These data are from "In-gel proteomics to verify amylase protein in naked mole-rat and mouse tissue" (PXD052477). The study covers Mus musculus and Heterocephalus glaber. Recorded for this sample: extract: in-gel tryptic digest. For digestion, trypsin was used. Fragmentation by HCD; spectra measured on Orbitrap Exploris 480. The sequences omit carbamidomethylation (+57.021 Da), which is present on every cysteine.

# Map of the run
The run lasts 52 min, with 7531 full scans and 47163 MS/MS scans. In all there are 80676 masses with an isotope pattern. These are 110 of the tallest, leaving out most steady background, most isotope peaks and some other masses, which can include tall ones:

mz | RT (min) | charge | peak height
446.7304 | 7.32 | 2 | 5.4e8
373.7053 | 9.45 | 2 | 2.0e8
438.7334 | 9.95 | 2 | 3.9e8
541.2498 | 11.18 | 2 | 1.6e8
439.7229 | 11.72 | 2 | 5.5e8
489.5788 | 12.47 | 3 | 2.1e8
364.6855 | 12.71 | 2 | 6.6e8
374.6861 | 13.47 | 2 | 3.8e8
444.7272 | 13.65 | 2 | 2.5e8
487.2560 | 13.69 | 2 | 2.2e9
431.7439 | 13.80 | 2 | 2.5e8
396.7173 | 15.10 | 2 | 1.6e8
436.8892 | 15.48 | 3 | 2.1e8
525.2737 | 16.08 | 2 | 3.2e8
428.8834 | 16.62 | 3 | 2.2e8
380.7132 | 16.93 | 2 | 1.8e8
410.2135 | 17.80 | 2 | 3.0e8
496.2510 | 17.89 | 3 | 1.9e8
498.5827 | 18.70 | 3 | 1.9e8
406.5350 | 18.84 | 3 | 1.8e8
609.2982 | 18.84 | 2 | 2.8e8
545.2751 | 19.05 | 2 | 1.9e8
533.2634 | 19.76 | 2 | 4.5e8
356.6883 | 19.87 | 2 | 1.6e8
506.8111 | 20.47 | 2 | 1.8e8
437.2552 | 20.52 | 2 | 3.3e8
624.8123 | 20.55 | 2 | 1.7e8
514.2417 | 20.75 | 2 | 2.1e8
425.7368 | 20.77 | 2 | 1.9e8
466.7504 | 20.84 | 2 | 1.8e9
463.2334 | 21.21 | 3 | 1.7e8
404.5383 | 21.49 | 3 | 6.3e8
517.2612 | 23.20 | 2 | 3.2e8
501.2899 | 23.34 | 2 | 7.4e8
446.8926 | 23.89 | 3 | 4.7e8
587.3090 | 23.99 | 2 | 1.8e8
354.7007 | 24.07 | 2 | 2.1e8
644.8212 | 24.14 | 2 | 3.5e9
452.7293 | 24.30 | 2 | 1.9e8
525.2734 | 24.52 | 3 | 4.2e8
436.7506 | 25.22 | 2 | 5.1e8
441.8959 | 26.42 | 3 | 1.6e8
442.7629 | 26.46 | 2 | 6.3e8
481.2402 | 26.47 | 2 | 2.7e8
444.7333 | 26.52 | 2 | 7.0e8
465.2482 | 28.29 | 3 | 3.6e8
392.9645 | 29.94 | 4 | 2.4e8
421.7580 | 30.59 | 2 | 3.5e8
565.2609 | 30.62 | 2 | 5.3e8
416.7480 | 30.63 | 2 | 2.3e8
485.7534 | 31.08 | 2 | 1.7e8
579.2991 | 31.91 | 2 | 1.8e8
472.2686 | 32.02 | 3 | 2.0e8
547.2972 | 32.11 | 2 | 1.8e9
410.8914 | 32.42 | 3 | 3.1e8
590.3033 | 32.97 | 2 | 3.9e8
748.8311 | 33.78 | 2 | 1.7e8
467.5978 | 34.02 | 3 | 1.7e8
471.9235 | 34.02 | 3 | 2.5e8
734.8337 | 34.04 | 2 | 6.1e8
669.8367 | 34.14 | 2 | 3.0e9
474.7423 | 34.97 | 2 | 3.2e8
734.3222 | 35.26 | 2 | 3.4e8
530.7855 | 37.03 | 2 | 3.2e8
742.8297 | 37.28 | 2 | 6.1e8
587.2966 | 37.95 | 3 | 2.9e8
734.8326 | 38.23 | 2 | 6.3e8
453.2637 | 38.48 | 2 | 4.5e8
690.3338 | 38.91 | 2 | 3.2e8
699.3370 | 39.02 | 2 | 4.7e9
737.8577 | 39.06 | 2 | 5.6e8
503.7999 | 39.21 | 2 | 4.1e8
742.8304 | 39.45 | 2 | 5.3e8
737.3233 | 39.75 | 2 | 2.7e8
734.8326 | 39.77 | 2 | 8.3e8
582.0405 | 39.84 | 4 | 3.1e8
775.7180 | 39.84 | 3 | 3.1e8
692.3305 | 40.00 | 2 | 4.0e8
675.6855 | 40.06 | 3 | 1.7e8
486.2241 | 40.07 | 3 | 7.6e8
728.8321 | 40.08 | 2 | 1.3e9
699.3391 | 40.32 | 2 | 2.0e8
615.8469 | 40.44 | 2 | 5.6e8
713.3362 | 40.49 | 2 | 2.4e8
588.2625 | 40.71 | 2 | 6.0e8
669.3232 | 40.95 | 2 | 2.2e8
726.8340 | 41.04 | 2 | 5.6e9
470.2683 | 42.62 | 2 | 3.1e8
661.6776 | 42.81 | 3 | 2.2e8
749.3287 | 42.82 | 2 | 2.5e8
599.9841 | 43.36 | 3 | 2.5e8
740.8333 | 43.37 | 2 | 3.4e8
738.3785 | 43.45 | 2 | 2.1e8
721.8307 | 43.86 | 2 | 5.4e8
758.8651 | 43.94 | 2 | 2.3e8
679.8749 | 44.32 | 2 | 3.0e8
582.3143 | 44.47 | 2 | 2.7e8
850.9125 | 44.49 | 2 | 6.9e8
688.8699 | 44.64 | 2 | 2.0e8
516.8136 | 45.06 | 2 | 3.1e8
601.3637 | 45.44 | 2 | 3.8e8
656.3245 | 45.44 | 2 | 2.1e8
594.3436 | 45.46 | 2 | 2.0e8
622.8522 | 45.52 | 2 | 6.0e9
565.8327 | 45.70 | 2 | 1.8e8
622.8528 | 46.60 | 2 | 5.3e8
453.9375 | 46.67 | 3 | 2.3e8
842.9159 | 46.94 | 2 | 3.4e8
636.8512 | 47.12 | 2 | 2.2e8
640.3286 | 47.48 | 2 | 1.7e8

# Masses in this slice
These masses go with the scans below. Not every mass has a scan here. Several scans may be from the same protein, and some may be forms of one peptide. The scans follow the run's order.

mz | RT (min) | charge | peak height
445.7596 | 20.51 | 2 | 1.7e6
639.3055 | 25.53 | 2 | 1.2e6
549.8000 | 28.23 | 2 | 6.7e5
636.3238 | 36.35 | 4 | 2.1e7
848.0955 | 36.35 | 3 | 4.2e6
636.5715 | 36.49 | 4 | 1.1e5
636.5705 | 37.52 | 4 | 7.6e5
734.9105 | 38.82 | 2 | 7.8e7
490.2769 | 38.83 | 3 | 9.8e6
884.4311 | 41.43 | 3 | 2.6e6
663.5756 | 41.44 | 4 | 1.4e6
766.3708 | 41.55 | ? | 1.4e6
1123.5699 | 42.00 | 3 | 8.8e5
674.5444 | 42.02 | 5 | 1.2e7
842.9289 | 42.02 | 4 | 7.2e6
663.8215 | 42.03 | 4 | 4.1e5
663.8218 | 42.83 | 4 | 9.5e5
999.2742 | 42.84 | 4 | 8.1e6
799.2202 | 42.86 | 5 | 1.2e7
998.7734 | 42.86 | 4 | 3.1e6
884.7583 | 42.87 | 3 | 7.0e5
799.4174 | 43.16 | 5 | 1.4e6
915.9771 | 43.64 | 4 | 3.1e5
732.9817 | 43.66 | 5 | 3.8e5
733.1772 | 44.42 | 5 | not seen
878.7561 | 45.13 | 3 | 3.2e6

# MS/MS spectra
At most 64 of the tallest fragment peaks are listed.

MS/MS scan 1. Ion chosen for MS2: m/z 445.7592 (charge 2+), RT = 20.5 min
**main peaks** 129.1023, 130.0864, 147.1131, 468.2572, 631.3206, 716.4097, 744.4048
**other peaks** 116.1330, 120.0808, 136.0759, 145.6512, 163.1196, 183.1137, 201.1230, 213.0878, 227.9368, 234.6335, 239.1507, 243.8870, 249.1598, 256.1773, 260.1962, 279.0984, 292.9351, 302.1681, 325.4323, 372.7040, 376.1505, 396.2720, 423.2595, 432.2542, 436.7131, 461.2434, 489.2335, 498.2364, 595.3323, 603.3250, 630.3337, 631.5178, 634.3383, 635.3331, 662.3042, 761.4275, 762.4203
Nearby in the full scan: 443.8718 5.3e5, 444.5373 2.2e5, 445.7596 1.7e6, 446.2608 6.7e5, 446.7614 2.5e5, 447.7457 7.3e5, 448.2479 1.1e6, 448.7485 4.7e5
Rank 1: VRPDYLK
Match probability: 0.90
Ion assignments: 129.1023 y1-H2O | 130.0864 y1-NH3 | 136.0759 Y immonium | 147.1131 y1 | 213.0878 PD internal | 234.6335 b4²⁺ | 239.1507 b2-NH3 | 256.1773 b2 | 260.1962 y2 | 279.0984 DY internal | 372.7040 b6²⁺ | 376.1505 PDY internal | 423.2595 y3 | 468.2572 b4 | 489.2335 PDYL internal | 603.3250 a5 | 631.3206 b5 | 635.3331 y5 | 716.4097 a6 | 744.4048 b6

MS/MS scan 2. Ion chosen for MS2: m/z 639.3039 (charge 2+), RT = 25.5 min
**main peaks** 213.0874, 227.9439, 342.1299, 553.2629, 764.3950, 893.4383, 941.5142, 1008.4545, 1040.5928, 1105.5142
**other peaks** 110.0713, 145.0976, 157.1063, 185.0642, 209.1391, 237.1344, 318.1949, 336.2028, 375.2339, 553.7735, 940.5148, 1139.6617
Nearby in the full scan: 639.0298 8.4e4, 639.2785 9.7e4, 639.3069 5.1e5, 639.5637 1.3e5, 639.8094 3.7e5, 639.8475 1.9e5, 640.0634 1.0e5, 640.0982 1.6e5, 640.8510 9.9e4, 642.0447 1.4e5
Rank 1: ATPDEPYEVTR
Match probability: 0.99
Ion assignments: 145.0976 a2 | 213.0874 PD internal | 342.1299 PDE internal | 375.2339 y3 | 553.2629 y9²⁺ | 764.3950 y6 | 893.4383 y7 | 1008.4545 y8 | 1105.5142 y9

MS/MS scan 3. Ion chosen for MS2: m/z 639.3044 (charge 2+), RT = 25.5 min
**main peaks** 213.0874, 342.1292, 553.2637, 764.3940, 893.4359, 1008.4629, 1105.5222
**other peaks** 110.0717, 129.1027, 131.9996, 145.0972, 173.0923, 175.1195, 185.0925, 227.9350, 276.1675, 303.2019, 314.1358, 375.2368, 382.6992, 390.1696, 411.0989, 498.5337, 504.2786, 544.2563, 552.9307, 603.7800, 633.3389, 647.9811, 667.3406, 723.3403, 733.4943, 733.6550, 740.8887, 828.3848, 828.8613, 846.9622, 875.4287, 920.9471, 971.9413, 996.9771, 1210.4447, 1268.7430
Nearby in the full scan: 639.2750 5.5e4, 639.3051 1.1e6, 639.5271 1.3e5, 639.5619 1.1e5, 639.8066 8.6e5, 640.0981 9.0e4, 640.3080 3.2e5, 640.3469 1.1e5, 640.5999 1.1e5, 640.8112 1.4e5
Same precursor as scan 2 and at about the same time. Shared peaks include that scan's y3, y6, y7, y8, y9 and y9²⁺.
Rank 1: ATPDEPYEVTR
Match probability: 0.99
Ion assignments: 145.0972 a2 | 173.0923 b2 | 175.1195 y1 | 185.0925 PD-CO internal | 213.0874 PD internal | 276.1675 y2 | 314.1358 TPD internal | 342.1292 PDE internal | 375.2368 y3 | 382.6992 y6²⁺ | 390.1696 EPY internal | 504.2786 y4 | 544.2563 y9-H2O²⁺ | 553.2637 y9²⁺ | 603.7800 y10²⁺ | 667.3406 y5 | 764.3940 y6 | 875.4287 y7-H2O | 893.4359 y7 | 1008.4629 y8 | 1105.5222 y9

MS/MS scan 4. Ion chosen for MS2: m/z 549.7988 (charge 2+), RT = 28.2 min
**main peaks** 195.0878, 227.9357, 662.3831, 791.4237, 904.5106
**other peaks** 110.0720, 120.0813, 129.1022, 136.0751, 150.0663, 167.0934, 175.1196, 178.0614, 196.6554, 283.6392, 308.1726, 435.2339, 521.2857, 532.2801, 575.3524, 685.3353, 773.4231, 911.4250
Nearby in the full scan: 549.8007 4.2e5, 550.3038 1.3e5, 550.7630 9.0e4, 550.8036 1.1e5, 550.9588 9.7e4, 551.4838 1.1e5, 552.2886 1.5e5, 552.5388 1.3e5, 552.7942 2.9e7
Rank 1: GHLESSLLSR
Match probability: 0.99
Ion assignments: 110.0720 H immonium | 167.0934 a2 | 175.1196 y1 | 195.0878 b2 | 308.1726 b3 | 521.2857 y9²⁺ | 575.3524 y5 | 662.3831 y6 | 773.4231 y7-H2O | 791.4237 y7 | 904.5106 y8

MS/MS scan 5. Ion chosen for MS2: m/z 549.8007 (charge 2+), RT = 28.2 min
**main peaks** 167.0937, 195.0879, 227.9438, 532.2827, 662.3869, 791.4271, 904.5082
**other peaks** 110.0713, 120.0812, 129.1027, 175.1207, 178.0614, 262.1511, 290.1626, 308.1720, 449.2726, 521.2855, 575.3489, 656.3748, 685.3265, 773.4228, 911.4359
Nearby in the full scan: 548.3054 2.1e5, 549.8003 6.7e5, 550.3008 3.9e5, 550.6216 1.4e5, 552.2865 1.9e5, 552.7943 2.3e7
The same precursor as scan 4 and at about the same time. The peaks in common include scan 4's b2, b3, y1, y5, y6, y7, y8 and y9²⁺.
Rank 1: GHLESSLLSR
Match probability: 0.99
Ion assignments: 110.0713 H immonium | 167.0937 a2 | 175.1207 y1 | 195.0879 b2 | 262.1511 y2 | 290.1626 b3-H2O | 308.1720 b3 | 521.2855 y9²⁺ | 575.3489 y5 | 662.3869 y6 | 773.4228 y7-H2O | 791.4271 y7 | 904.5082 y8

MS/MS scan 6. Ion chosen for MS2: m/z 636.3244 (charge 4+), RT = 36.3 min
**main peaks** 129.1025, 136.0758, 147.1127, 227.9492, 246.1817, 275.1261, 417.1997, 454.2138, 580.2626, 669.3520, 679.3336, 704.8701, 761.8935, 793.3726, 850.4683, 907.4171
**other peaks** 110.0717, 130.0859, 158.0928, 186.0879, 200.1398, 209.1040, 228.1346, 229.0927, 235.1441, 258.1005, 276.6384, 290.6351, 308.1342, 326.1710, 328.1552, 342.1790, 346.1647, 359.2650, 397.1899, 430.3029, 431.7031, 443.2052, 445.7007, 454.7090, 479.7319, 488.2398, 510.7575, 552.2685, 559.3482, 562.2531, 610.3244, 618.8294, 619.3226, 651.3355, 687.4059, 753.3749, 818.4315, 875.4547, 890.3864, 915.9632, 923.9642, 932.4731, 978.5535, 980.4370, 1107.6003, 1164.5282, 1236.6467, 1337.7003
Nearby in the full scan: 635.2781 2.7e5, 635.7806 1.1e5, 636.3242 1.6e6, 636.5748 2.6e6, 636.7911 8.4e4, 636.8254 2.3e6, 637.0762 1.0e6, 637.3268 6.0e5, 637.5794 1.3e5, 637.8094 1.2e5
Rank 1: HHAAYVNNLNATEEKYQEALVK
Match probability: 0.99
Ion assignments: 110.0717 H immonium | 129.1025 y1-H2O | 130.0859 y1-NH3 | 136.0758 Y immonium | 147.1127 y1 | 158.0928 NA-CO internal | 186.0879 NA internal | 200.1398 NL-CO internal | 209.1040 b4²⁺ | 228.1346 NL internal | 229.0927 NN internal | 246.1817 y2 | 275.1261 b2 | 290.6351 b5²⁺ | 328.1552 b3-H2O | 342.1790 NNL internal | 346.1647 b3 | 359.2650 y3 | 397.1899 b7²⁺ | 417.1997 b4 | 430.3029 y4 | 443.2052 HAAY internal | 445.7007 b8-NH3²⁺ | 454.2138 b8²⁺ | 510.7575 b9²⁺ | 552.2685 a5 | 559.3482 y5 | 562.2531 b5-H2O | 580.2626 b5 | 610.3244 y10-NH3²⁺ | 618.8294 y10²⁺ | 651.3355 a6 | 669.3520 y11²⁺ | 679.3336 b6 | 687.4059 y6 | 704.8701 y12²⁺ | 753.3749 y13-NH3²⁺ | 761.8935 y13²⁺ | 793.3726 b7 | 818.4315 y14²⁺ | 850.4683 y7 | 875.4547 y15²⁺ | 890.3864 b8-NH3 | 907.4171 b8 | 923.9642 y16-NH3²⁺ | 932.4731 y16²⁺ | 978.5535 y8 | 1107.6003 y9 | 1236.6467 y10 | 1337.7003 y11

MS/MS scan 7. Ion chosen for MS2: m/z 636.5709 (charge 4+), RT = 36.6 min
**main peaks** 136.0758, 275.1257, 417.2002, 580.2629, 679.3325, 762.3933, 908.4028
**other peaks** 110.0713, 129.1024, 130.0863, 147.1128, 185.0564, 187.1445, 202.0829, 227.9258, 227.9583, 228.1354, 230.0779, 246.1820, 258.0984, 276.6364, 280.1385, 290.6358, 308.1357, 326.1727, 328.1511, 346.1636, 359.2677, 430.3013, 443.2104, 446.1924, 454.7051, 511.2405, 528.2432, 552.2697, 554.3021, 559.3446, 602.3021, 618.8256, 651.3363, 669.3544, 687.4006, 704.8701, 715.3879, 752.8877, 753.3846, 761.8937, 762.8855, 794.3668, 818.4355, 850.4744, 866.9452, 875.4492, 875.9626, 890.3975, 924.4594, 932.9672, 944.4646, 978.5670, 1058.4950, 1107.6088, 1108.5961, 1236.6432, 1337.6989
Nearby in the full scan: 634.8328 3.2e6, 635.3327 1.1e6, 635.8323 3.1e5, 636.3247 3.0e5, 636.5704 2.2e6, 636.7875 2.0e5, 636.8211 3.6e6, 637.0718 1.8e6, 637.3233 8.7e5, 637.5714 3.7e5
Against scan 6, the neutral mass is about 0.99 Da heavier. Shared peaks include scan 6's y10, y10²⁺, y11, y11²⁺, y12²⁺, y13²⁺, y14²⁺ and y15²⁺. Shifted by that mass, divided by the ion's charge: that scan's b7 to 794.3668, b8 to 908.4028, b8²⁺ to 454.7051, b9²⁺ to 511.2405, y16²⁺ to 932.9672.
Rank 1: HHAAYVN[+0.9840]NLNATEEKYQEALVK
Match probability: 0.75
Alternatives: HHAAYVNN[+0.9840]LNATEEKYQEALVK (prob. 0.20)
Ion assignments, assuming the first: 110.0713 H immonium | 129.1024 y1-H2O | 130.0863 y1-NH3 | 136.0758 Y immonium | 147.1128 y1 | 202.0829 N[+0.9840]N-CO internal | 228.1354 NL internal | 230.0779 N[+0.9840]N internal | 246.1820 y2 | 275.1257 b2 | 280.1385 HAA internal | 290.6358 b5²⁺ | 328.1511 b3-H2O | 346.1636 b3 | 359.2677 y3 | 417.2002 b4 | 430.3013 y4 | 446.1924 b8-NH3²⁺ | 454.7051 b8²⁺ | 511.2405 b9²⁺ | 552.2697 a5 | 554.3021 y9²⁺ | 559.3446 y5 | 580.2629 b5 | 602.3021 y21⁴⁺ | 618.8256 y10²⁺ | 651.3363 a6 | 669.3544 y11²⁺ | 679.3325 b6 | 687.4006 y6 | 704.8701 y12²⁺ | 752.8877 y13-H2O²⁺ | 753.3846 y13-NH3²⁺ | 761.8937 y13²⁺ | 762.3933 y13²⁺ isotope | 794.3668 b7 | 818.4355 y14²⁺ | 850.4744 y7 | 866.9452 y15-NH3²⁺ | 875.4492 y15²⁺ | 890.3975 b8-H2O | 908.4028 b8 | 924.4594 y16-NH3²⁺ | 932.9672 y16²⁺ | 978.5670 y8 | 1107.6088 y9 | 1236.6432 y10 | 1337.6989 y11

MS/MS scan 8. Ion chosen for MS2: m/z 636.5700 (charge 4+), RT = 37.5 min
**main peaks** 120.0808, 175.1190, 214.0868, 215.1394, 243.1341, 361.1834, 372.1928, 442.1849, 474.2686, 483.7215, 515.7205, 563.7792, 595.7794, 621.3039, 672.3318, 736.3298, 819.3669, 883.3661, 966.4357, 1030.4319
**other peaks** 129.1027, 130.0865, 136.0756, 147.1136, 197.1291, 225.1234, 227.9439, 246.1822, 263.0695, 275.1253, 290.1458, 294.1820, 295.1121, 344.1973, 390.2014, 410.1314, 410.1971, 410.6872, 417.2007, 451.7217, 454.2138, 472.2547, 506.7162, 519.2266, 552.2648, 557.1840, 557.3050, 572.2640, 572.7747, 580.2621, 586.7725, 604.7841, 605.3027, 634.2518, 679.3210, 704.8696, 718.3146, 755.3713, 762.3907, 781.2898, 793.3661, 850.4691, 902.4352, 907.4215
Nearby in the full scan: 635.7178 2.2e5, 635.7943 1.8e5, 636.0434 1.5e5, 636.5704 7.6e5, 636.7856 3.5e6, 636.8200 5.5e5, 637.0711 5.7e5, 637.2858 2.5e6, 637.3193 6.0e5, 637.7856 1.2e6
Against scan 6, this peptide measures about 0.98 Da heavier. Shared peaks include that scan's b5, b7, b8, b8²⁺, y1, y2, y7 and y12²⁺. Moved by the same mass, divided by the ion's charge: that scan's y13²⁺ to 762.3907.
Rank 1: HHAAYVNNLN[+0.9840]ATEEKYQEALVK
Match probability: 0.70
Ion assignments: 129.1027 y1-H2O | 130.0865 y1-NH3 | 136.0756 Y immonium | 147.1136 y1 | 246.1822 y2 | 275.1253 b2 | 417.2007 b4 | 454.2138 b8²⁺ | 580.2621 b5 | 704.8696 y12²⁺ | 762.3907 y13²⁺ | 793.3661 b7 | 850.4691 y7 | 907.4215 b8

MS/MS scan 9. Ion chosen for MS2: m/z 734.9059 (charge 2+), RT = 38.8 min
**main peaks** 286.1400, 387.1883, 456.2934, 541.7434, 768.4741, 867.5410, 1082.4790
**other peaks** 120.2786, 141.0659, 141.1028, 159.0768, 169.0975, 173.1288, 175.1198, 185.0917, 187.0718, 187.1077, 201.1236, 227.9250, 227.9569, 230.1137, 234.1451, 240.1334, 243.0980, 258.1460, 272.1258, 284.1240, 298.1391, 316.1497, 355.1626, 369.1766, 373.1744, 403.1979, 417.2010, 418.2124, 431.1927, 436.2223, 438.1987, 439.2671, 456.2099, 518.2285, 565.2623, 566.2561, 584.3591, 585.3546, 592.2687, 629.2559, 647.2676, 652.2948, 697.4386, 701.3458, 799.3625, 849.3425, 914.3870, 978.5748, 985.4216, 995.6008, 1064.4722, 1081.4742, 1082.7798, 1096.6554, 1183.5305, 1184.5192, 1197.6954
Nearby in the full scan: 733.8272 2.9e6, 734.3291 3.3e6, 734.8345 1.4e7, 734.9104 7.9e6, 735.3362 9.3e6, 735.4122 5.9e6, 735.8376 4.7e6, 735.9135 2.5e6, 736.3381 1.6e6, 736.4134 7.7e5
Rank 1: GDVTTQVALQPALR
Match probability: 0.90
Ion assignments: 175.1198 y1 | 272.1258 b3 | 298.1391 DVT-H2O internal | 316.1497 DVT internal | 355.1626 b4-H2O | 373.1744 b4 | 417.2010 DVTT internal | 439.2671 y4-NH3 | 456.2099 b5-H2O | 456.2934 y4 | 584.3591 y5 | 697.4386 y6 | 701.3458 b7 | 768.4741 y7 | 867.5410 y8 | 978.5748 y9-NH3 | 995.6008 y9 | 1096.6554 y10 | 1197.6954 y11

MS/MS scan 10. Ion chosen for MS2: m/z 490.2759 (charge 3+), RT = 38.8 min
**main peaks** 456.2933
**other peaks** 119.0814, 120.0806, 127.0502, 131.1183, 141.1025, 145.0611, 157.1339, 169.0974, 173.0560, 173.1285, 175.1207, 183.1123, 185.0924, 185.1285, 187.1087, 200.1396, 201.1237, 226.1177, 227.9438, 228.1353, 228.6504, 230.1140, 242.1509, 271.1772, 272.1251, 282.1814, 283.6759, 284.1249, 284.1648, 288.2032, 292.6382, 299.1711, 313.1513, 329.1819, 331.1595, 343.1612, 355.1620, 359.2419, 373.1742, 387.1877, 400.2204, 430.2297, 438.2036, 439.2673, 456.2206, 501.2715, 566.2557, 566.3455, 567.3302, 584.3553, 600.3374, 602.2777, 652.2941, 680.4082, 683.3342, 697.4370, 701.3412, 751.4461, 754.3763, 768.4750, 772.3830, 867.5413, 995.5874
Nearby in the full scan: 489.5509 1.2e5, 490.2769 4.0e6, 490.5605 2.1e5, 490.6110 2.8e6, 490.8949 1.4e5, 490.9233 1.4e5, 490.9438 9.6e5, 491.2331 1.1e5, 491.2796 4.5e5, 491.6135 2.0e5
The same neutral mass as scan 9, at another charge and at about the same time. The peaks in common include scan 9's b7, y1, y4, y5, y6, y7, y8 and y9.
Rank 1: GDVTTQVALQPALR
Match probability: 0.99
Ion assignments: 141.1025 PA-CO internal | 145.0611 a2 | 157.1339 AL-CO internal | 169.0974 PA internal | 173.0560 b2 | 173.1285 VT-CO internal | 175.1207 y1 | 183.1123 VT-H2O internal | 185.1285 AL internal | 200.1396 QV-CO internal | 201.1237 VT internal | 226.1177 QP internal | 228.1353 QV internal | 228.6504 y4²⁺ | 230.1140 TQ internal | 242.1509 LQ internal | 271.1772 y2-NH3 | 272.1251 b3 | 282.1814 PAL internal | 284.1648 y5-NH3²⁺ | 288.2032 y2 | 299.1711 QVA internal | 313.1513 TTQ-H2O internal | 329.1819 TQV internal | 331.1595 TTQ internal | 355.1620 b4-H2O | 359.2419 y3 | 373.1742 b4 | 400.2204 TQVA internal | 430.2297 VTTQ internal | 439.2673 y4-NH3 | 456.2933 y4 | 567.3302 y5-NH3 | 584.3553 y5 | 602.2777 b6 | 680.4082 y6-NH3 | 683.3342 b7-H2O | 697.4370 y6 | 701.3412 b7 | 751.4461 y7-NH3 | 754.3763 b8-H2O | 768.4750 y7 | 772.3830 b8 | 867.5413 y8 | 995.5874 y9

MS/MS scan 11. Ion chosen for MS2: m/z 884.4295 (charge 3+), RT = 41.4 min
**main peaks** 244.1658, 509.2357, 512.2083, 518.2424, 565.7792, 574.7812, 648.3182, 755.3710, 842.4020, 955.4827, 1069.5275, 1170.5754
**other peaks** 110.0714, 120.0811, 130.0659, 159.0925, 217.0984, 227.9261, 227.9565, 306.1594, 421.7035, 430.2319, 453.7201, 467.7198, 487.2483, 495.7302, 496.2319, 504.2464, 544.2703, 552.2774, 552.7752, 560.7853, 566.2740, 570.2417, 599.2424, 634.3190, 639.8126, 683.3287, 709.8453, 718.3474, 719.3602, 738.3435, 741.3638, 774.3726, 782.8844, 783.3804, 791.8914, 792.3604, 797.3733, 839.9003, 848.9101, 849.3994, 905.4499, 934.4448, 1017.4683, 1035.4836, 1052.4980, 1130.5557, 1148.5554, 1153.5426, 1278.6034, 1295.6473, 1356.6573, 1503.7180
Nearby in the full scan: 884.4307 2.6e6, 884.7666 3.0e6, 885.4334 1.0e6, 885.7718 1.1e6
Rank 1: FNGGGHINHTIFWTNLSPNGGGEPK
Match probability: 0.99
Ion assignments: 110.0714 H immonium | 120.0811 F immonium | 159.0925 W immonium | 244.1658 y2 | 421.7035 y9²⁺ | 430.2319 y4 | 467.7198 b9²⁺ | 487.2483 y5 | 509.2357 b10-H2O²⁺ | 512.2083 PNGGGE internal | 518.2424 b10²⁺ | 544.2703 y6 | 565.7792 b11-H2O²⁺ | 566.2740 b11-NH3²⁺ | 570.2417 b6 | 574.7812 b11²⁺ | 639.8126 b12-NH3²⁺ | 648.3182 b12²⁺ | 683.3287 b7 | 738.3435 y8-NH3 | 741.3638 b13²⁺ | 755.3710 y8 | 782.8844 b14-H2O²⁺ | 783.3804 b14-NH3²⁺ | 791.8914 b14²⁺ | 797.3733 b8 | 839.9003 b15-H2O²⁺ | 842.4020 y9 | 848.9101 b15²⁺ | 905.4499 b16²⁺ | 934.4448 b9 | 955.4827 y10 | 1017.4683 b10-H2O | 1035.4836 b10 | 1052.4980 y11-NH3 | 1069.5275 y11 | 1130.5557 b11-H2O | 1148.5554 b11 | 1153.5426 y12-NH3 | 1170.5754 y12 | 1278.6034 b12-NH3 | 1295.6473 b12 | 1356.6573 y13 | 1503.7180 y14

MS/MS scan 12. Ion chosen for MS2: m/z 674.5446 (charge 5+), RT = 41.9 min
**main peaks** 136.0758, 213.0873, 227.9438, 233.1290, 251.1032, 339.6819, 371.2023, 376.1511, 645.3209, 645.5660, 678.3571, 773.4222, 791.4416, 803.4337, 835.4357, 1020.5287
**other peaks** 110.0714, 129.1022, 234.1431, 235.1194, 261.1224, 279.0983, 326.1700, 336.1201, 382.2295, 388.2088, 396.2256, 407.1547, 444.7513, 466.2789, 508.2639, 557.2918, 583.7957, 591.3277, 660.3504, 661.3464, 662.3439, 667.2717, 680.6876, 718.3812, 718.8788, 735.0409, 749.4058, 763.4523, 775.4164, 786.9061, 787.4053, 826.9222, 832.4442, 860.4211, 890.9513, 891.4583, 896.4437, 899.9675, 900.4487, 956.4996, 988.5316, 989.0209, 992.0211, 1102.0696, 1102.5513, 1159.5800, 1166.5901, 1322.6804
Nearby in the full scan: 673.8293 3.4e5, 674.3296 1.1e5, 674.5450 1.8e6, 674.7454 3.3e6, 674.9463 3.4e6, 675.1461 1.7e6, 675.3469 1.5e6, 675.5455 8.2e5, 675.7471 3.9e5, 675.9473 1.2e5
Rank 1: KHSLPDLPYDYGALEPHINAQIM[+15.9949]QLHHSK
Match probability: 0.99
Ion assignments: 110.0714 H immonium | 129.1022 y1-H2O | 136.0758 Y immonium | 213.0873 PD internal | 233.1290 PY-CO internal | 234.1431 y2 | 235.1194 PH internal | 251.1032 YD-CO internal | 261.1224 PY internal | 279.0983 YD internal | 326.1700 LPD internal | 336.1201 DYG internal | 339.6819 b6²⁺ | 371.2023 y3 | 376.1511 PYD internal | 388.2088 LHH internal | 396.2256 b7²⁺ | 407.1547 DYGA internal | 444.7513 b8²⁺ | 466.2789 b4 | 508.2639 y4 | 557.2918 y14³⁺ | 583.7957 b10²⁺ | 645.3209 b17³⁺ | 660.3504 b6-H2O | 661.3464 PHINAQ internal | 667.2717 PYDYGA internal | 678.3571 b6 | 680.6876 y18³⁺ | 718.3812 y12²⁺ | 718.8788 y12²⁺ isotope | 735.0409 y19³⁺ | 749.4058 y6 | 763.4523 a7 | 773.4222 b7-H2O | 786.9061 y13²⁺ | 787.4053 b21³⁺ | 791.4416 b7 | 803.4337 y14-CH4SO²⁺ | 826.9222 y14-NH3²⁺ | 832.4442 y7-CH4SO | 835.4357 y14²⁺ | 890.9513 y15-H2O²⁺ | 891.4583 y15-H2O²⁺ isotope | 896.4437 y7 | 899.9675 y15²⁺ | 956.4996 y16²⁺ | 988.5316 y18-CH4SO²⁺ | 992.0211 y17²⁺ | 1020.5287 y18²⁺ | 1102.0696 y19²⁺ | 1159.5800 y20²⁺ | 1166.5901 b10 | 1322.6804 y11

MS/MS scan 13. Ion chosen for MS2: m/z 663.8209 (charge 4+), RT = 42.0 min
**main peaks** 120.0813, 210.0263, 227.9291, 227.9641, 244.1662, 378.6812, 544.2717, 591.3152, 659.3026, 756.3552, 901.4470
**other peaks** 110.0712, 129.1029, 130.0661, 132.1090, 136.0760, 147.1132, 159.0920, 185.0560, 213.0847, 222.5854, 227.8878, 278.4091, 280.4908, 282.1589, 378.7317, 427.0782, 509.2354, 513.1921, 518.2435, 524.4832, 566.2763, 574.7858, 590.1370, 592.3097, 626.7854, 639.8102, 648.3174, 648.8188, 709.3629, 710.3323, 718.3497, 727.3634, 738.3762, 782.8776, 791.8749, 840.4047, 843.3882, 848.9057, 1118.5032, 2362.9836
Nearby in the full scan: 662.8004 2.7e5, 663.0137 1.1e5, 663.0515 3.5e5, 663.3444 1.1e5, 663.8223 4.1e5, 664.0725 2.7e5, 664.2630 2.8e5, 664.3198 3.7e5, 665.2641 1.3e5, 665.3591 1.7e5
Compared with scan 11, the neutral mass is about 0.99 Da heavier. Recurring here: scan 11's b10²⁺, b11²⁺, b12²⁺, b15²⁺, y2 and y6. Shifted by that mass: scan 11's y8 to 756.3552, y9 to 843.3882.
Rank 1: FNGGGHINHTIFWTNLSPN[+0.9840]GGGEPK
Match probability: 0.90
Ion assignments: 110.0712 H immonium | 120.0813 F immonium | 129.1029 y1-H2O | 147.1132 y1 | 159.0920 W immonium | 244.1662 y2 | 378.6812 y8²⁺ | 509.2354 b10-H2O²⁺ | 513.1921 PN[+0.9840]GGGE internal | 518.2435 b10²⁺ | 544.2717 y6 | 566.2763 b15³⁺ | 574.7858 b11²⁺ | 639.8102 b12-NH3²⁺ | 648.3174 b12²⁺ | 648.8188 b12²⁺ isotope | 659.3026 y7 | 756.3552 y8 | 782.8776 b14-H2O²⁺ | 843.3882 y9 | 848.9057 b15²⁺

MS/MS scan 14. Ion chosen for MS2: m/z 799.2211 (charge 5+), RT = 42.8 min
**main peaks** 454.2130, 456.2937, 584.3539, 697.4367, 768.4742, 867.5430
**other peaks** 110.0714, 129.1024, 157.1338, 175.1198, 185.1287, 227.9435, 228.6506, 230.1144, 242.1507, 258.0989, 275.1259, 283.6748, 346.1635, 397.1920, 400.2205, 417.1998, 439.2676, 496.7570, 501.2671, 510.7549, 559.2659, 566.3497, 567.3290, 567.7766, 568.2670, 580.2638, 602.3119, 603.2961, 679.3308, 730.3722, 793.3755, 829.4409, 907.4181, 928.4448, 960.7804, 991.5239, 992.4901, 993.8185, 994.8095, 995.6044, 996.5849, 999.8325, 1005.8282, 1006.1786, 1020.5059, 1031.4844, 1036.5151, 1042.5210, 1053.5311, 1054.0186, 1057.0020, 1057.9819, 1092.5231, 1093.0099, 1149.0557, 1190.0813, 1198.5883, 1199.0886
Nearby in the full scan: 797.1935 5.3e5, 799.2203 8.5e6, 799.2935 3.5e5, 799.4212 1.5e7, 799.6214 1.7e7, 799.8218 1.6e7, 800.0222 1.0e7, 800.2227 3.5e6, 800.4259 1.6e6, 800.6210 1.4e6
Compared with scan 6, the neutral mass is about 1449.80 Da heavier. Shared peaks include scan 6's b4, b5, b6, b7, b7²⁺, b8, b8²⁺ and b9²⁺.
Rank 1: HHAAYVNNLNATEEKYQEALVKGDVTTQVALQPALR
Match probability: 0.99
Ion assignments: 110.0714 H immonium | 157.1338 AL-CO internal | 175.1198 y1 | 185.1287 AL internal | 228.6506 y4²⁺ | 230.1144 TQ internal | 242.1507 LQ internal | 275.1259 b2 | 346.1635 b3 | 397.1920 b7²⁺ | 400.2205 LNAT internal | 417.1998 b4 | 439.2676 y4-NH3 | 454.2130 b8²⁺ | 456.2937 y4 | 510.7549 b9²⁺ | 559.2659 b10-NH3²⁺ | 567.3290 y5-NH3 | 567.7766 b10²⁺ | 580.2638 b5 | 584.3539 y5 | 603.2961 b11²⁺ | 679.3308 b6 | 697.4367 y6 | 768.4742 y7 | 793.3755 b7 | 867.5430 y8 | 907.4181 b8 | 928.4448 b16²⁺ | 991.5239 y27³⁺ | 995.6044 y9 | 999.8325 b27³⁺ | 1020.5059 b9 | 1042.5210 b28³⁺ | 1057.0020 b18²⁺ | 1149.0557 b20²⁺ | 1190.0813 b21-NH3²⁺ | 1198.5883 b21²⁺ | 1199.0886 b21²⁺ isotope

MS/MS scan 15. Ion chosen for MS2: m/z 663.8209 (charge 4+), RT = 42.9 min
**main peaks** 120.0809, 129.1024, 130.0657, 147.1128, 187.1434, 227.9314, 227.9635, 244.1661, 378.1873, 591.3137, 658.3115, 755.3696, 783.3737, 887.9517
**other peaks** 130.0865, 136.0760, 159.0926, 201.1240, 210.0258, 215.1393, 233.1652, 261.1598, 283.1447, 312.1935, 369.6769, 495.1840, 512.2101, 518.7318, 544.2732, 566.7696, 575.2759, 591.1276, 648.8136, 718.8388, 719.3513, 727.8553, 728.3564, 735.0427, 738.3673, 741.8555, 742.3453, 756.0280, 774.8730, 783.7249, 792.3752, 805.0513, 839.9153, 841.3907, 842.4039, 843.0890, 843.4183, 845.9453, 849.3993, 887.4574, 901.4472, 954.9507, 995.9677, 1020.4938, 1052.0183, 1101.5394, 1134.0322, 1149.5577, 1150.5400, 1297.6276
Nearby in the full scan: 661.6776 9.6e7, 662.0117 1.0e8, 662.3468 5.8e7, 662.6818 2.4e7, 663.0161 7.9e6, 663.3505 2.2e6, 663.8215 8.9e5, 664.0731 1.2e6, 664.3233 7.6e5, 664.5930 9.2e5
Same precursor as scan 13. A modification may sit on another residue here, which would move the fragments between the two sites. Recurring here: scan 13's y1, y2 and y6.
Rank 1: FN[+0.9840]GGGHINHTIFWTNLSPNGGGEPK
Match probability: 0.85
Alternatives: FNGGGHIN[+0.9840]HTIFWTNLSPNGGGEPK (prob. 0.05)
Ion assignments, assuming the first: 120.0809 F immonium | 129.1024 y1-H2O | 130.0865 y1-NH3 | 147.1128 y1 | 159.0926 W immonium | 187.1434 TI-CO internal | 201.1240 LS internal | 215.1393 TI internal | 233.1652 IF-CO internal | 244.1661 y2 | 261.1598 IF internal | 369.6769 y8-NH3²⁺ | 378.1873 y8²⁺ | 512.2101 PNGGGE internal | 518.7318 b10²⁺ | 544.2732 y6 | 566.7696 b11-NH3²⁺ | 575.2759 b11²⁺ | 648.8136 b12²⁺ | 658.3115 y7 | 741.8555 b13²⁺ | 755.3696 y8 | 783.3737 b14-H2O²⁺ | 792.3752 b14²⁺ | 842.4039 y9 | 849.3993 b15²⁺ | 1101.5394 y20-NH3²⁺ | 1149.5577 b11

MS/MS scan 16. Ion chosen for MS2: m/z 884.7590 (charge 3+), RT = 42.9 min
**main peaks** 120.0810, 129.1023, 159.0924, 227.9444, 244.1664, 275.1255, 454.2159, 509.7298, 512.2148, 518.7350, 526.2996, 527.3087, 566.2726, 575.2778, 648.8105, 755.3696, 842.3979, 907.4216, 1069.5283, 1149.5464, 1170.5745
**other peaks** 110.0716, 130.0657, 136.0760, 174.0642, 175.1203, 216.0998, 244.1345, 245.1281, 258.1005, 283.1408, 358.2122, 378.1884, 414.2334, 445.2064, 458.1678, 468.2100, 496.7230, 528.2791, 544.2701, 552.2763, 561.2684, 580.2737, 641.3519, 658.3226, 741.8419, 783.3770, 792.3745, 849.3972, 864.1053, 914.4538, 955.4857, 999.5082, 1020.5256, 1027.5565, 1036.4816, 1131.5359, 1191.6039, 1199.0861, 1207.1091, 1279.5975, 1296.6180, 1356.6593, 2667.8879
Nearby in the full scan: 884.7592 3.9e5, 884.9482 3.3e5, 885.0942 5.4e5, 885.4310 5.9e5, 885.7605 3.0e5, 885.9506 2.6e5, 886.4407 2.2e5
The same neutral mass as scan 15, in a different charge state and at about the same time. Shared peaks include scan 15's b14²⁺, b15²⁺, y2, y6, y7, y8, y8²⁺ and y9.
Rank 1: FN[+0.9840]GGGHINHTIFWTNLSPNGGGEPK
Match probability: 0.90
Ion assignments: 110.0716 H immonium | 120.0810 F immonium | 129.1023 y1-H2O | 159.0924 W immonium | 216.0998 TN internal | 244.1664 y2 | 378.1884 y8²⁺ | 468.2100 b9²⁺ | 509.7298 b10-H2O²⁺ | 512.2148 PNGGGE internal | 518.7350 b10²⁺ | 544.2701 y6 | 566.2726 b11-H2O²⁺ | 575.2778 b11²⁺ | 648.8105 b12²⁺ | 658.3226 y7 | 755.3696 y8 | 783.3770 b14-H2O²⁺ | 792.3745 b14²⁺ | 842.3979 y9 | 849.3972 b15²⁺ | 955.4857 y10 | 1069.5283 y11 | 1131.5359 b11-H2O | 1149.5464 b11 | 1170.5745 y12 | 1279.5975 b12-NH3 | 1296.6180 b12 | 1356.6593 y13

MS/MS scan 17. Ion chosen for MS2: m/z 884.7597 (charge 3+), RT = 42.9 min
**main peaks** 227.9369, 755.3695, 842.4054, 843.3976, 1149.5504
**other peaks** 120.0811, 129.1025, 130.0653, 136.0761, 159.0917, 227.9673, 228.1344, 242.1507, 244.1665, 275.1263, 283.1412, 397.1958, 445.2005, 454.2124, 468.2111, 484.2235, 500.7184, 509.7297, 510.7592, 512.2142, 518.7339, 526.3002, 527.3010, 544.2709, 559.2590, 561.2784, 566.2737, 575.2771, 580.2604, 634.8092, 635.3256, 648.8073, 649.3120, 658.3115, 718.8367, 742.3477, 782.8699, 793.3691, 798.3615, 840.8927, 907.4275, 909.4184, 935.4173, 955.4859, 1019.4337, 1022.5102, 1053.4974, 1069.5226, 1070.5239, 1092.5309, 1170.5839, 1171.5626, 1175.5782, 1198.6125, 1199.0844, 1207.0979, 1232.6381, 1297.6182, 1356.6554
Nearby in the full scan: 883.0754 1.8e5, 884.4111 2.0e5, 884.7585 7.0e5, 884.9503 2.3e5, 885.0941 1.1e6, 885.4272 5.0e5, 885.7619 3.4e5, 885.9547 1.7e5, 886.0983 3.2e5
The same precursor as scan 16 and at about the same time. Shared peaks include that scan's y6, y7, y8, y9, y10, y11, y12 and y13.
Rank 1: FN[+0.9840]GGGHINHTIFWTNLSPNGGGEPK
Match probability: 0.90
Alternatives: FNGGGHIN[+0.9840]HTIFWTNLSPNGGGEPK (prob. 0.05)
Ion assignments, assuming the first: 120.0811 F immonium | 129.1025 y1-H2O | 159.0917 W immonium | 244.1665 y2 | 468.2111 b9²⁺ | 509.7297 b10-H2O²⁺ | 512.2142 PNGGGE internal | 518.7339 b10²⁺ | 544.2709 y6 | 566.2737 b11-H2O²⁺ | 575.2771 b11²⁺ | 648.8073 b12²⁺ | 649.3120 b12²⁺ isotope | 658.3115 y7 | 755.3695 y8 | 798.3615 b8 | 840.8927 b15-NH3²⁺ | 842.4054 y9 | 935.4173 b9 | 955.4859 y10 | 1019.4337 b10-NH3 | 1069.5226 y11 | 1070.5239 y11 isotope | 1149.5504 b11 | 1170.5839 y12 | 1356.6554 y13

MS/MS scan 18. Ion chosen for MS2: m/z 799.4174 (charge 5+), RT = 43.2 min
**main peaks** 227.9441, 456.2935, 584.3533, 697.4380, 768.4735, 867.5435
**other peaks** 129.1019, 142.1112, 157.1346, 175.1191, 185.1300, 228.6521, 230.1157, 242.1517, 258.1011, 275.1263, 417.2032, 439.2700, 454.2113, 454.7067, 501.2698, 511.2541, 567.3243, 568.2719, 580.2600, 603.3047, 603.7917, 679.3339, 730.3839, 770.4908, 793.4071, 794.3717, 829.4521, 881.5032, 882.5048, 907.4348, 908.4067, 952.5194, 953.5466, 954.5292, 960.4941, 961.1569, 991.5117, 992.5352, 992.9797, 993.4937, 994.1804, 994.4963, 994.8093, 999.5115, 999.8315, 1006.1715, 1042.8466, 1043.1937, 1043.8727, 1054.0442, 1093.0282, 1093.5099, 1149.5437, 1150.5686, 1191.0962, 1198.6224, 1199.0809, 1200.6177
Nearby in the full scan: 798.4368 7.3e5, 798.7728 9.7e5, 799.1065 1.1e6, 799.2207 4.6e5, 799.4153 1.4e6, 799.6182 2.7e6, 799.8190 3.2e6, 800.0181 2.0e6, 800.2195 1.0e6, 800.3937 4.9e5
Compared with scan 14, the neutral mass is about 0.98 Da heavier. Shared peaks include scan 14's b6, y1, y4, y4²⁺, y5, y6, y7 and y8. Shifted by that mass, divided by the ion's charge: scan 14's b7 to 794.3717, b8 to 908.4067, b8²⁺ to 454.7067, b9²⁺ to 511.2541, b10²⁺ to 568.2719.
Rank 1: HHAAYVN[+0.9840]NLNATEEKYQEALVKGDVTTQVALQPALR
Match probability: 0.55
Alternatives: HHAAYVNN[+0.9840]LNATEEKYQEALVKGDVTTQVALQPALR (prob. 0.45)
Ion assignments, assuming the first: 157.1346 AL-CO internal | 175.1191 y1 | 185.1300 AL internal | 228.6521 y4²⁺ | 230.1157 TQ internal | 242.1517 LQ internal | 275.1263 b2 | 417.2032 b4 | 439.2700 y4-NH3 | 454.7067 b8²⁺ | 456.2935 y4 | 511.2541 b9²⁺ | 567.3243 y5-NH3 | 568.2719 b10²⁺ | 580.2600 b5 | 584.3533 y5 | 603.7917 b11²⁺ | 679.3339 b6 | 697.4380 y6 | 730.3839 y33⁵⁺ | 768.4735 y7 | 794.3717 b7 | 867.5435 y8 | 908.4067 b8 | 992.9797 b17²⁺ | 1042.8466 b28³⁺ | 1149.5437 b20²⁺ | 1199.0809 b21²⁺

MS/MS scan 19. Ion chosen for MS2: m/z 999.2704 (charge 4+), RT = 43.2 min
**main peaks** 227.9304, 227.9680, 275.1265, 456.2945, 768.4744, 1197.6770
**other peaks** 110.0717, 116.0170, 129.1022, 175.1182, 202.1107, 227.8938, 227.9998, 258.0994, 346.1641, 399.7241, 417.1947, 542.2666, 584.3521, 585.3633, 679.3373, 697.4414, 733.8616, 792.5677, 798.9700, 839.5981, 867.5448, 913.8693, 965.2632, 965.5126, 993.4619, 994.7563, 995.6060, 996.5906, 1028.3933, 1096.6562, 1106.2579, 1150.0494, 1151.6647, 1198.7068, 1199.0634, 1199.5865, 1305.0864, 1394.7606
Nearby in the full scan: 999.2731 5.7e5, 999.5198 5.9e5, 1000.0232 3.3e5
Rank 1: HHAAYVNNLN[+0.9840]ATEEKYQEALVKGDVTTQVALQPALR at M+1
Match probability: 0.35
Alternatives: HHAAYVN[+0.9840]NLNATEEKYQEALVKGDVTTQVALQPALR at M+1 (prob. 0.25); HHAAYVNN[+0.9840]LNATEEKYQEALVKGDVTTQVALQPALR at M+1 (prob. 0.20); HHAAYVNNLNATEEKYQ[+0.9840]EALVKGDVTTQVALQPALR at M+1 (prob. 0.10)
Ion assignments, assuming the first: 110.0717 H immonium | 175.1182 y1 | 275.1265 b2 | 346.1641 b3 | 417.1947 b4 | 456.2945 y4 | 584.3521 y5 | 679.3373 b6 | 697.4414 y6 | 768.4744 y7 | 798.9700 y15²⁺ | 867.5448 y8 | 994.7563 p-NH3⁴⁺ | 995.6060 y9 | 1096.6562 y10 | 1197.6770 y11 | 1199.0634 b21²⁺ | 1394.7606 y13-NH3

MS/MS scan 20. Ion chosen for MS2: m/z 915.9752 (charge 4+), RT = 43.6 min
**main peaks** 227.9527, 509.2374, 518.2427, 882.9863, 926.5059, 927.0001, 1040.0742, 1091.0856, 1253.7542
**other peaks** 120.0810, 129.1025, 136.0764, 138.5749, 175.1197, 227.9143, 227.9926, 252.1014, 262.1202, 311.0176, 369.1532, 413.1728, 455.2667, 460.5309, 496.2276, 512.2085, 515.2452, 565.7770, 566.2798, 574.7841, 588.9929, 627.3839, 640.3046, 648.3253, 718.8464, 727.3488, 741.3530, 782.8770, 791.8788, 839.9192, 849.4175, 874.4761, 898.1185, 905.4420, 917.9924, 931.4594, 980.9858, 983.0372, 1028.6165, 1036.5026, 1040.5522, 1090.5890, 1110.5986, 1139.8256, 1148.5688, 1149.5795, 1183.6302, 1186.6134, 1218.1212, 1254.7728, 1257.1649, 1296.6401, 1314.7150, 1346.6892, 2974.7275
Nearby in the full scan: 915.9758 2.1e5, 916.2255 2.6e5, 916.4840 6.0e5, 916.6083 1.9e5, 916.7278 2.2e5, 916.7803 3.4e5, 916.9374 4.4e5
Compared with scan 11, the neutral mass is about 1009.61 Da heavier. Shared peaks include scan 11's b10²⁺, b11, b11²⁺, b12²⁺, b13²⁺, b14²⁺ and b16²⁺. Moved by the same mass, divided by the ion's charge: that scan's y2 to 1253.7542 (y11 here), y9²⁺ to 926.5059 (y18²⁺ here).
Rank 1: FNGGGHINHTIFWTNLSPNGGGEPKGELLEAIKR
Match probability: 0.90
Ion assignments: 120.0810 F immonium | 175.1197 y1 | 262.1202 b2 | 509.2374 b10-H2O²⁺ | 512.2085 PNGGGE internal | 518.2427 b10²⁺ | 565.7770 b11-H2O²⁺ | 566.2798 b15³⁺ | 574.7841 b11²⁺ | 588.9929 y17³⁺ | 627.3839 y11²⁺ | 648.3253 b12²⁺ | 741.3530 b13²⁺ | 782.8770 b14-H2O²⁺ | 791.8788 b14²⁺ | 874.4761 y17-NH3²⁺ | 882.9863 y17²⁺ | 905.4420 b16²⁺ | 917.9924 y18-NH3²⁺ | 926.5059 y18²⁺ | 927.0001 y18²⁺ isotope | 983.0372 y19²⁺ | 1028.6165 y9 | 1040.0742 y20²⁺ | 1090.5890 y21²⁺ | 1091.0856 y21²⁺ isotope | 1148.5688 b11 | 1149.5795 b11 isotope | 1183.6302 y22²⁺ | 1253.7542 y11 | 1257.1649 y23²⁺

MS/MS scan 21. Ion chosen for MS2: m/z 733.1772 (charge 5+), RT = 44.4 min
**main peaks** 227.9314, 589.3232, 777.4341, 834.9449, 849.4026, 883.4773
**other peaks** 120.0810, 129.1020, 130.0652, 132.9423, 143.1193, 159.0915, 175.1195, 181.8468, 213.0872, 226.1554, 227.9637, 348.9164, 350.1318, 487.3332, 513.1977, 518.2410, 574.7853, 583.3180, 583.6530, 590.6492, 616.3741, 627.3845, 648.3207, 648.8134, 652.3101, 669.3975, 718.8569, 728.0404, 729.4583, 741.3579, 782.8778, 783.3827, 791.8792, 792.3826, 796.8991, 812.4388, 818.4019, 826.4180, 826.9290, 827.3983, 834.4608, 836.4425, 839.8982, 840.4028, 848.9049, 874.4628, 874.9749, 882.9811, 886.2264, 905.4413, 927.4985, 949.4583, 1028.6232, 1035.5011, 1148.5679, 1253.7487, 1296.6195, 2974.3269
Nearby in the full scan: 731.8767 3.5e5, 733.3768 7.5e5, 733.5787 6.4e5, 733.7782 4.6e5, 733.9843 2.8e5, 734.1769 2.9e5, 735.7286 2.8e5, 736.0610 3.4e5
Compared with scan 20, the neutral mass is about 0.98 Da heavier. Shared peaks include scan 20's b12²⁺, b13²⁺, b14²⁺, b16²⁺, y1, y9, y11 and y11²⁺. Shifted by that mass, divided by the ion's charge: scan 20's y17²⁺ to 883.4773, y17³⁺ to 589.3232.
Rank 1: FNGGGHINHTIFWTNLSPN[+0.9840]GGGEPKGELLEAIKR
Match probability: 0.85
Ion assignments: 120.0810 F immonium | 159.0915 W immonium | 175.1195 y1 | 213.0872 PN[+0.9840] internal | 226.1554 PK internal | 487.3332 y4 | 513.1977 PN[+0.9840]GGGE internal | 518.2410 b10²⁺ | 574.7853 b11²⁺ | 589.3232 y17³⁺ | 616.3741 y5 | 627.3845 y11²⁺ | 648.3207 b12²⁺ | 729.4583 y6 | 741.3579 b13²⁺ | 777.4341 y15²⁺ | 782.8778 b14-H2O²⁺ | 783.3827 b14-NH3²⁺ | 791.8792 b14²⁺ | 792.3826 b14²⁺ isotope | 834.9449 y16²⁺ | 839.8982 b15-H2O²⁺ | 840.4028 b15-NH3²⁺ | 848.9049 b15²⁺ | 849.4026 b15²⁺ isotope | 874.4628 y17-H2O²⁺ | 874.9749 y17-NH3²⁺ | 883.4773 y17²⁺ | 905.4413 b16²⁺ | 1028.6232 y9 | 1148.5679 b11 | 1253.7487 y11

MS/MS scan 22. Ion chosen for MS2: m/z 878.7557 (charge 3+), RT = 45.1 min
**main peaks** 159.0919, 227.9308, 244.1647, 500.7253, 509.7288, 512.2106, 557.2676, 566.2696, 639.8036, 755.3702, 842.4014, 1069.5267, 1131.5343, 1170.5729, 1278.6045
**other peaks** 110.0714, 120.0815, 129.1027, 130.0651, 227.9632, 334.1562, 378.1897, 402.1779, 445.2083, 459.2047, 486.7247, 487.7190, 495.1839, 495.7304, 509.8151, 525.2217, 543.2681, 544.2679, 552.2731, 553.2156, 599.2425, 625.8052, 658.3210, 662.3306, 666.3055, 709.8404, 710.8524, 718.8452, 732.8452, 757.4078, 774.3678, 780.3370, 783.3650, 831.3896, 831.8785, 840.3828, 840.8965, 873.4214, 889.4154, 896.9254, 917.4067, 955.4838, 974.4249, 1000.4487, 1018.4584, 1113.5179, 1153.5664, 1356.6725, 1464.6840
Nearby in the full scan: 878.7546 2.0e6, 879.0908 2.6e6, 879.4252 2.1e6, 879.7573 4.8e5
Compared with scan 11, this peptide measures about 17.02 Da lighter. Shared peaks include that scan's y2, y6, y8, y9, y10, y11, y12 and y13. Moved by the same mass, divided by the ion's charge: that scan's b6 to 553.2156, b7 to 666.3055, b8 to 780.3370, b9 to 917.4067, b9²⁺ to 459.2047.
Rank 1: FN[-17.0265]GGGHINHTIFWTNLSPNGGGEPK
Match probability: 0.65
Ion assignments: 110.0714 H immonium | 120.0815 F immonium | 129.1027 y1-H2O | 159.0919 W immonium | 244.1647 y2 | 334.1562 FW internal | 378.1897 y8²⁺ | 402.1779 WTN internal | 459.2047 b9²⁺ | 500.7253 b10-H2O²⁺ | 509.7288 b10²⁺ | 512.2106 PNGGGE internal | 525.2217 a6 | 544.2679 y6 | 553.2156 b6 | 557.2676 b11-H2O²⁺ | 566.2696 b11²⁺ | 639.8036 b12²⁺ | 658.3210 y7 | 666.3055 b7 | 732.8452 b13²⁺ | 755.3702 y8 | 774.3678 b14-H2O²⁺ | 780.3370 b8 | 783.3650 b14²⁺ | 831.3896 b15-H2O²⁺ | 831.8785 b15-NH3²⁺ | 840.3828 b15²⁺ | 842.4014 y9 | 896.9254 b16²⁺ | 917.4067 b9 | 955.4838 y10 | 1000.4487 b10-H2O | 1018.4584 b10 | 1069.5267 y11 | 1113.5179 b11-H2O | 1131.5343 b11 | 1153.5664 y12-NH3 | 1170.5729 y12 | 1278.6045 b12 | 1356.6725 y13 | 1464.6840 b13

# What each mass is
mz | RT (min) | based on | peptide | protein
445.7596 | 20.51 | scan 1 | VRPDYLK | Sod2
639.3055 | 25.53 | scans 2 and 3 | ATPDEPYEVTR | Acy3
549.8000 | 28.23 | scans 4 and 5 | GHLESSLLSR | B3GAT3
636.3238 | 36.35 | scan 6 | HHAAYVNNLNATEEKYQEALVK | Sod2
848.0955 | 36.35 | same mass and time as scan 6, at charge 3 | HHAAYVNNLNATEEKYQEALVK | Sod2
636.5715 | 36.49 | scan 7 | HHAAYVN[+0.9840]NLNATEEKYQEALVK (site uncertain) | Sod2
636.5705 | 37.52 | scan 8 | HHAAYVNNLN[+0.9840]ATEEKYQEALVK (uncertain) | Sod2, if the peptide is right
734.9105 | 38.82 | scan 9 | GDVTTQVALQPALR | Sod2
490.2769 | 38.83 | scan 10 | GDVTTQVALQPALR | Sod2
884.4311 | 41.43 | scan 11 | FNGGGHINHTIFWTNLSPNGGGEPK | Sod2
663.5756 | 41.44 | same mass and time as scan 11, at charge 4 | FNGGGHINHTIFWTNLSPNGGGEPK | Sod2
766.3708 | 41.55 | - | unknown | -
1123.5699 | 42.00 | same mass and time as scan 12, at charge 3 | KHSLPDLPYDYGALEPHINAQIM[+15.9949]QLHHSK | Sod2
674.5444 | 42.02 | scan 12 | KHSLPDLPYDYGALEPHINAQIM[+15.9949]QLHHSK | Sod2
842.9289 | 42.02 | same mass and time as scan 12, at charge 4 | KHSLPDLPYDYGALEPHINAQIM[+15.9949]QLHHSK | Sod2
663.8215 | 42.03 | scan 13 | FNGGGHINHTIFWTNLSPN[+0.9840]GGGEPK | Sod2
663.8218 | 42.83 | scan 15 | FN[+0.9840]GGGHINHTIFWTNLSPNGGGEPK (site uncertain) | Sod2
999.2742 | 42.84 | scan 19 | HHAAYVNNLN[+0.9840]ATEEKYQEALVKGDVTTQVALQPALR at M+1 (uncertain) | Sod2
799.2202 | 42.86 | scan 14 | HHAAYVNNLNATEEKYQEALVKGDVTTQVALQPALR | Sod2
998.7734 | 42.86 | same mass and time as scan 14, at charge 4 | HHAAYVNNLNATEEKYQEALVKGDVTTQVALQPALR | Sod2
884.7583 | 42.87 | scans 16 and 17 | FN[+0.9840]GGGHINHTIFWTNLSPNGGGEPK | Sod2
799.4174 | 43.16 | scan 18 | HHAAYVN[+0.9840]NLNATEEKYQEALVKGDVTTQVALQPALR (site uncertain) | Sod2
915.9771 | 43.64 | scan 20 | FNGGGHINHTIFWTNLSPNGGGEPKGELLEAIKR | Sod2
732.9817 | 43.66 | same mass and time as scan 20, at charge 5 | FNGGGHINHTIFWTNLSPNGGGEPKGELLEAIKR | Sod2
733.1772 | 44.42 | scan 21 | FNGGGHINHTIFWTNLSPN[+0.9840]GGGEPKGELLEAIKR | Sod2
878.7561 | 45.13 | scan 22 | FN[-17.0265]GGGHINHTIFWTNLSPNGGGEPK (uncertain) | Sod2, if the peptide is right

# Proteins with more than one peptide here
- Scans 1, 6, 7, 9, 10, 11, 12, 13, 14, 15, 16, 17, 18, 19, 20 and 21: 7 peptides of Superoxide dismutase (Sod2, G5BC70, Heterocephalus glaber). These scans cover residues 25-123 and 196-202 of its 222 residues. Scans 8 and 22 may belong here too.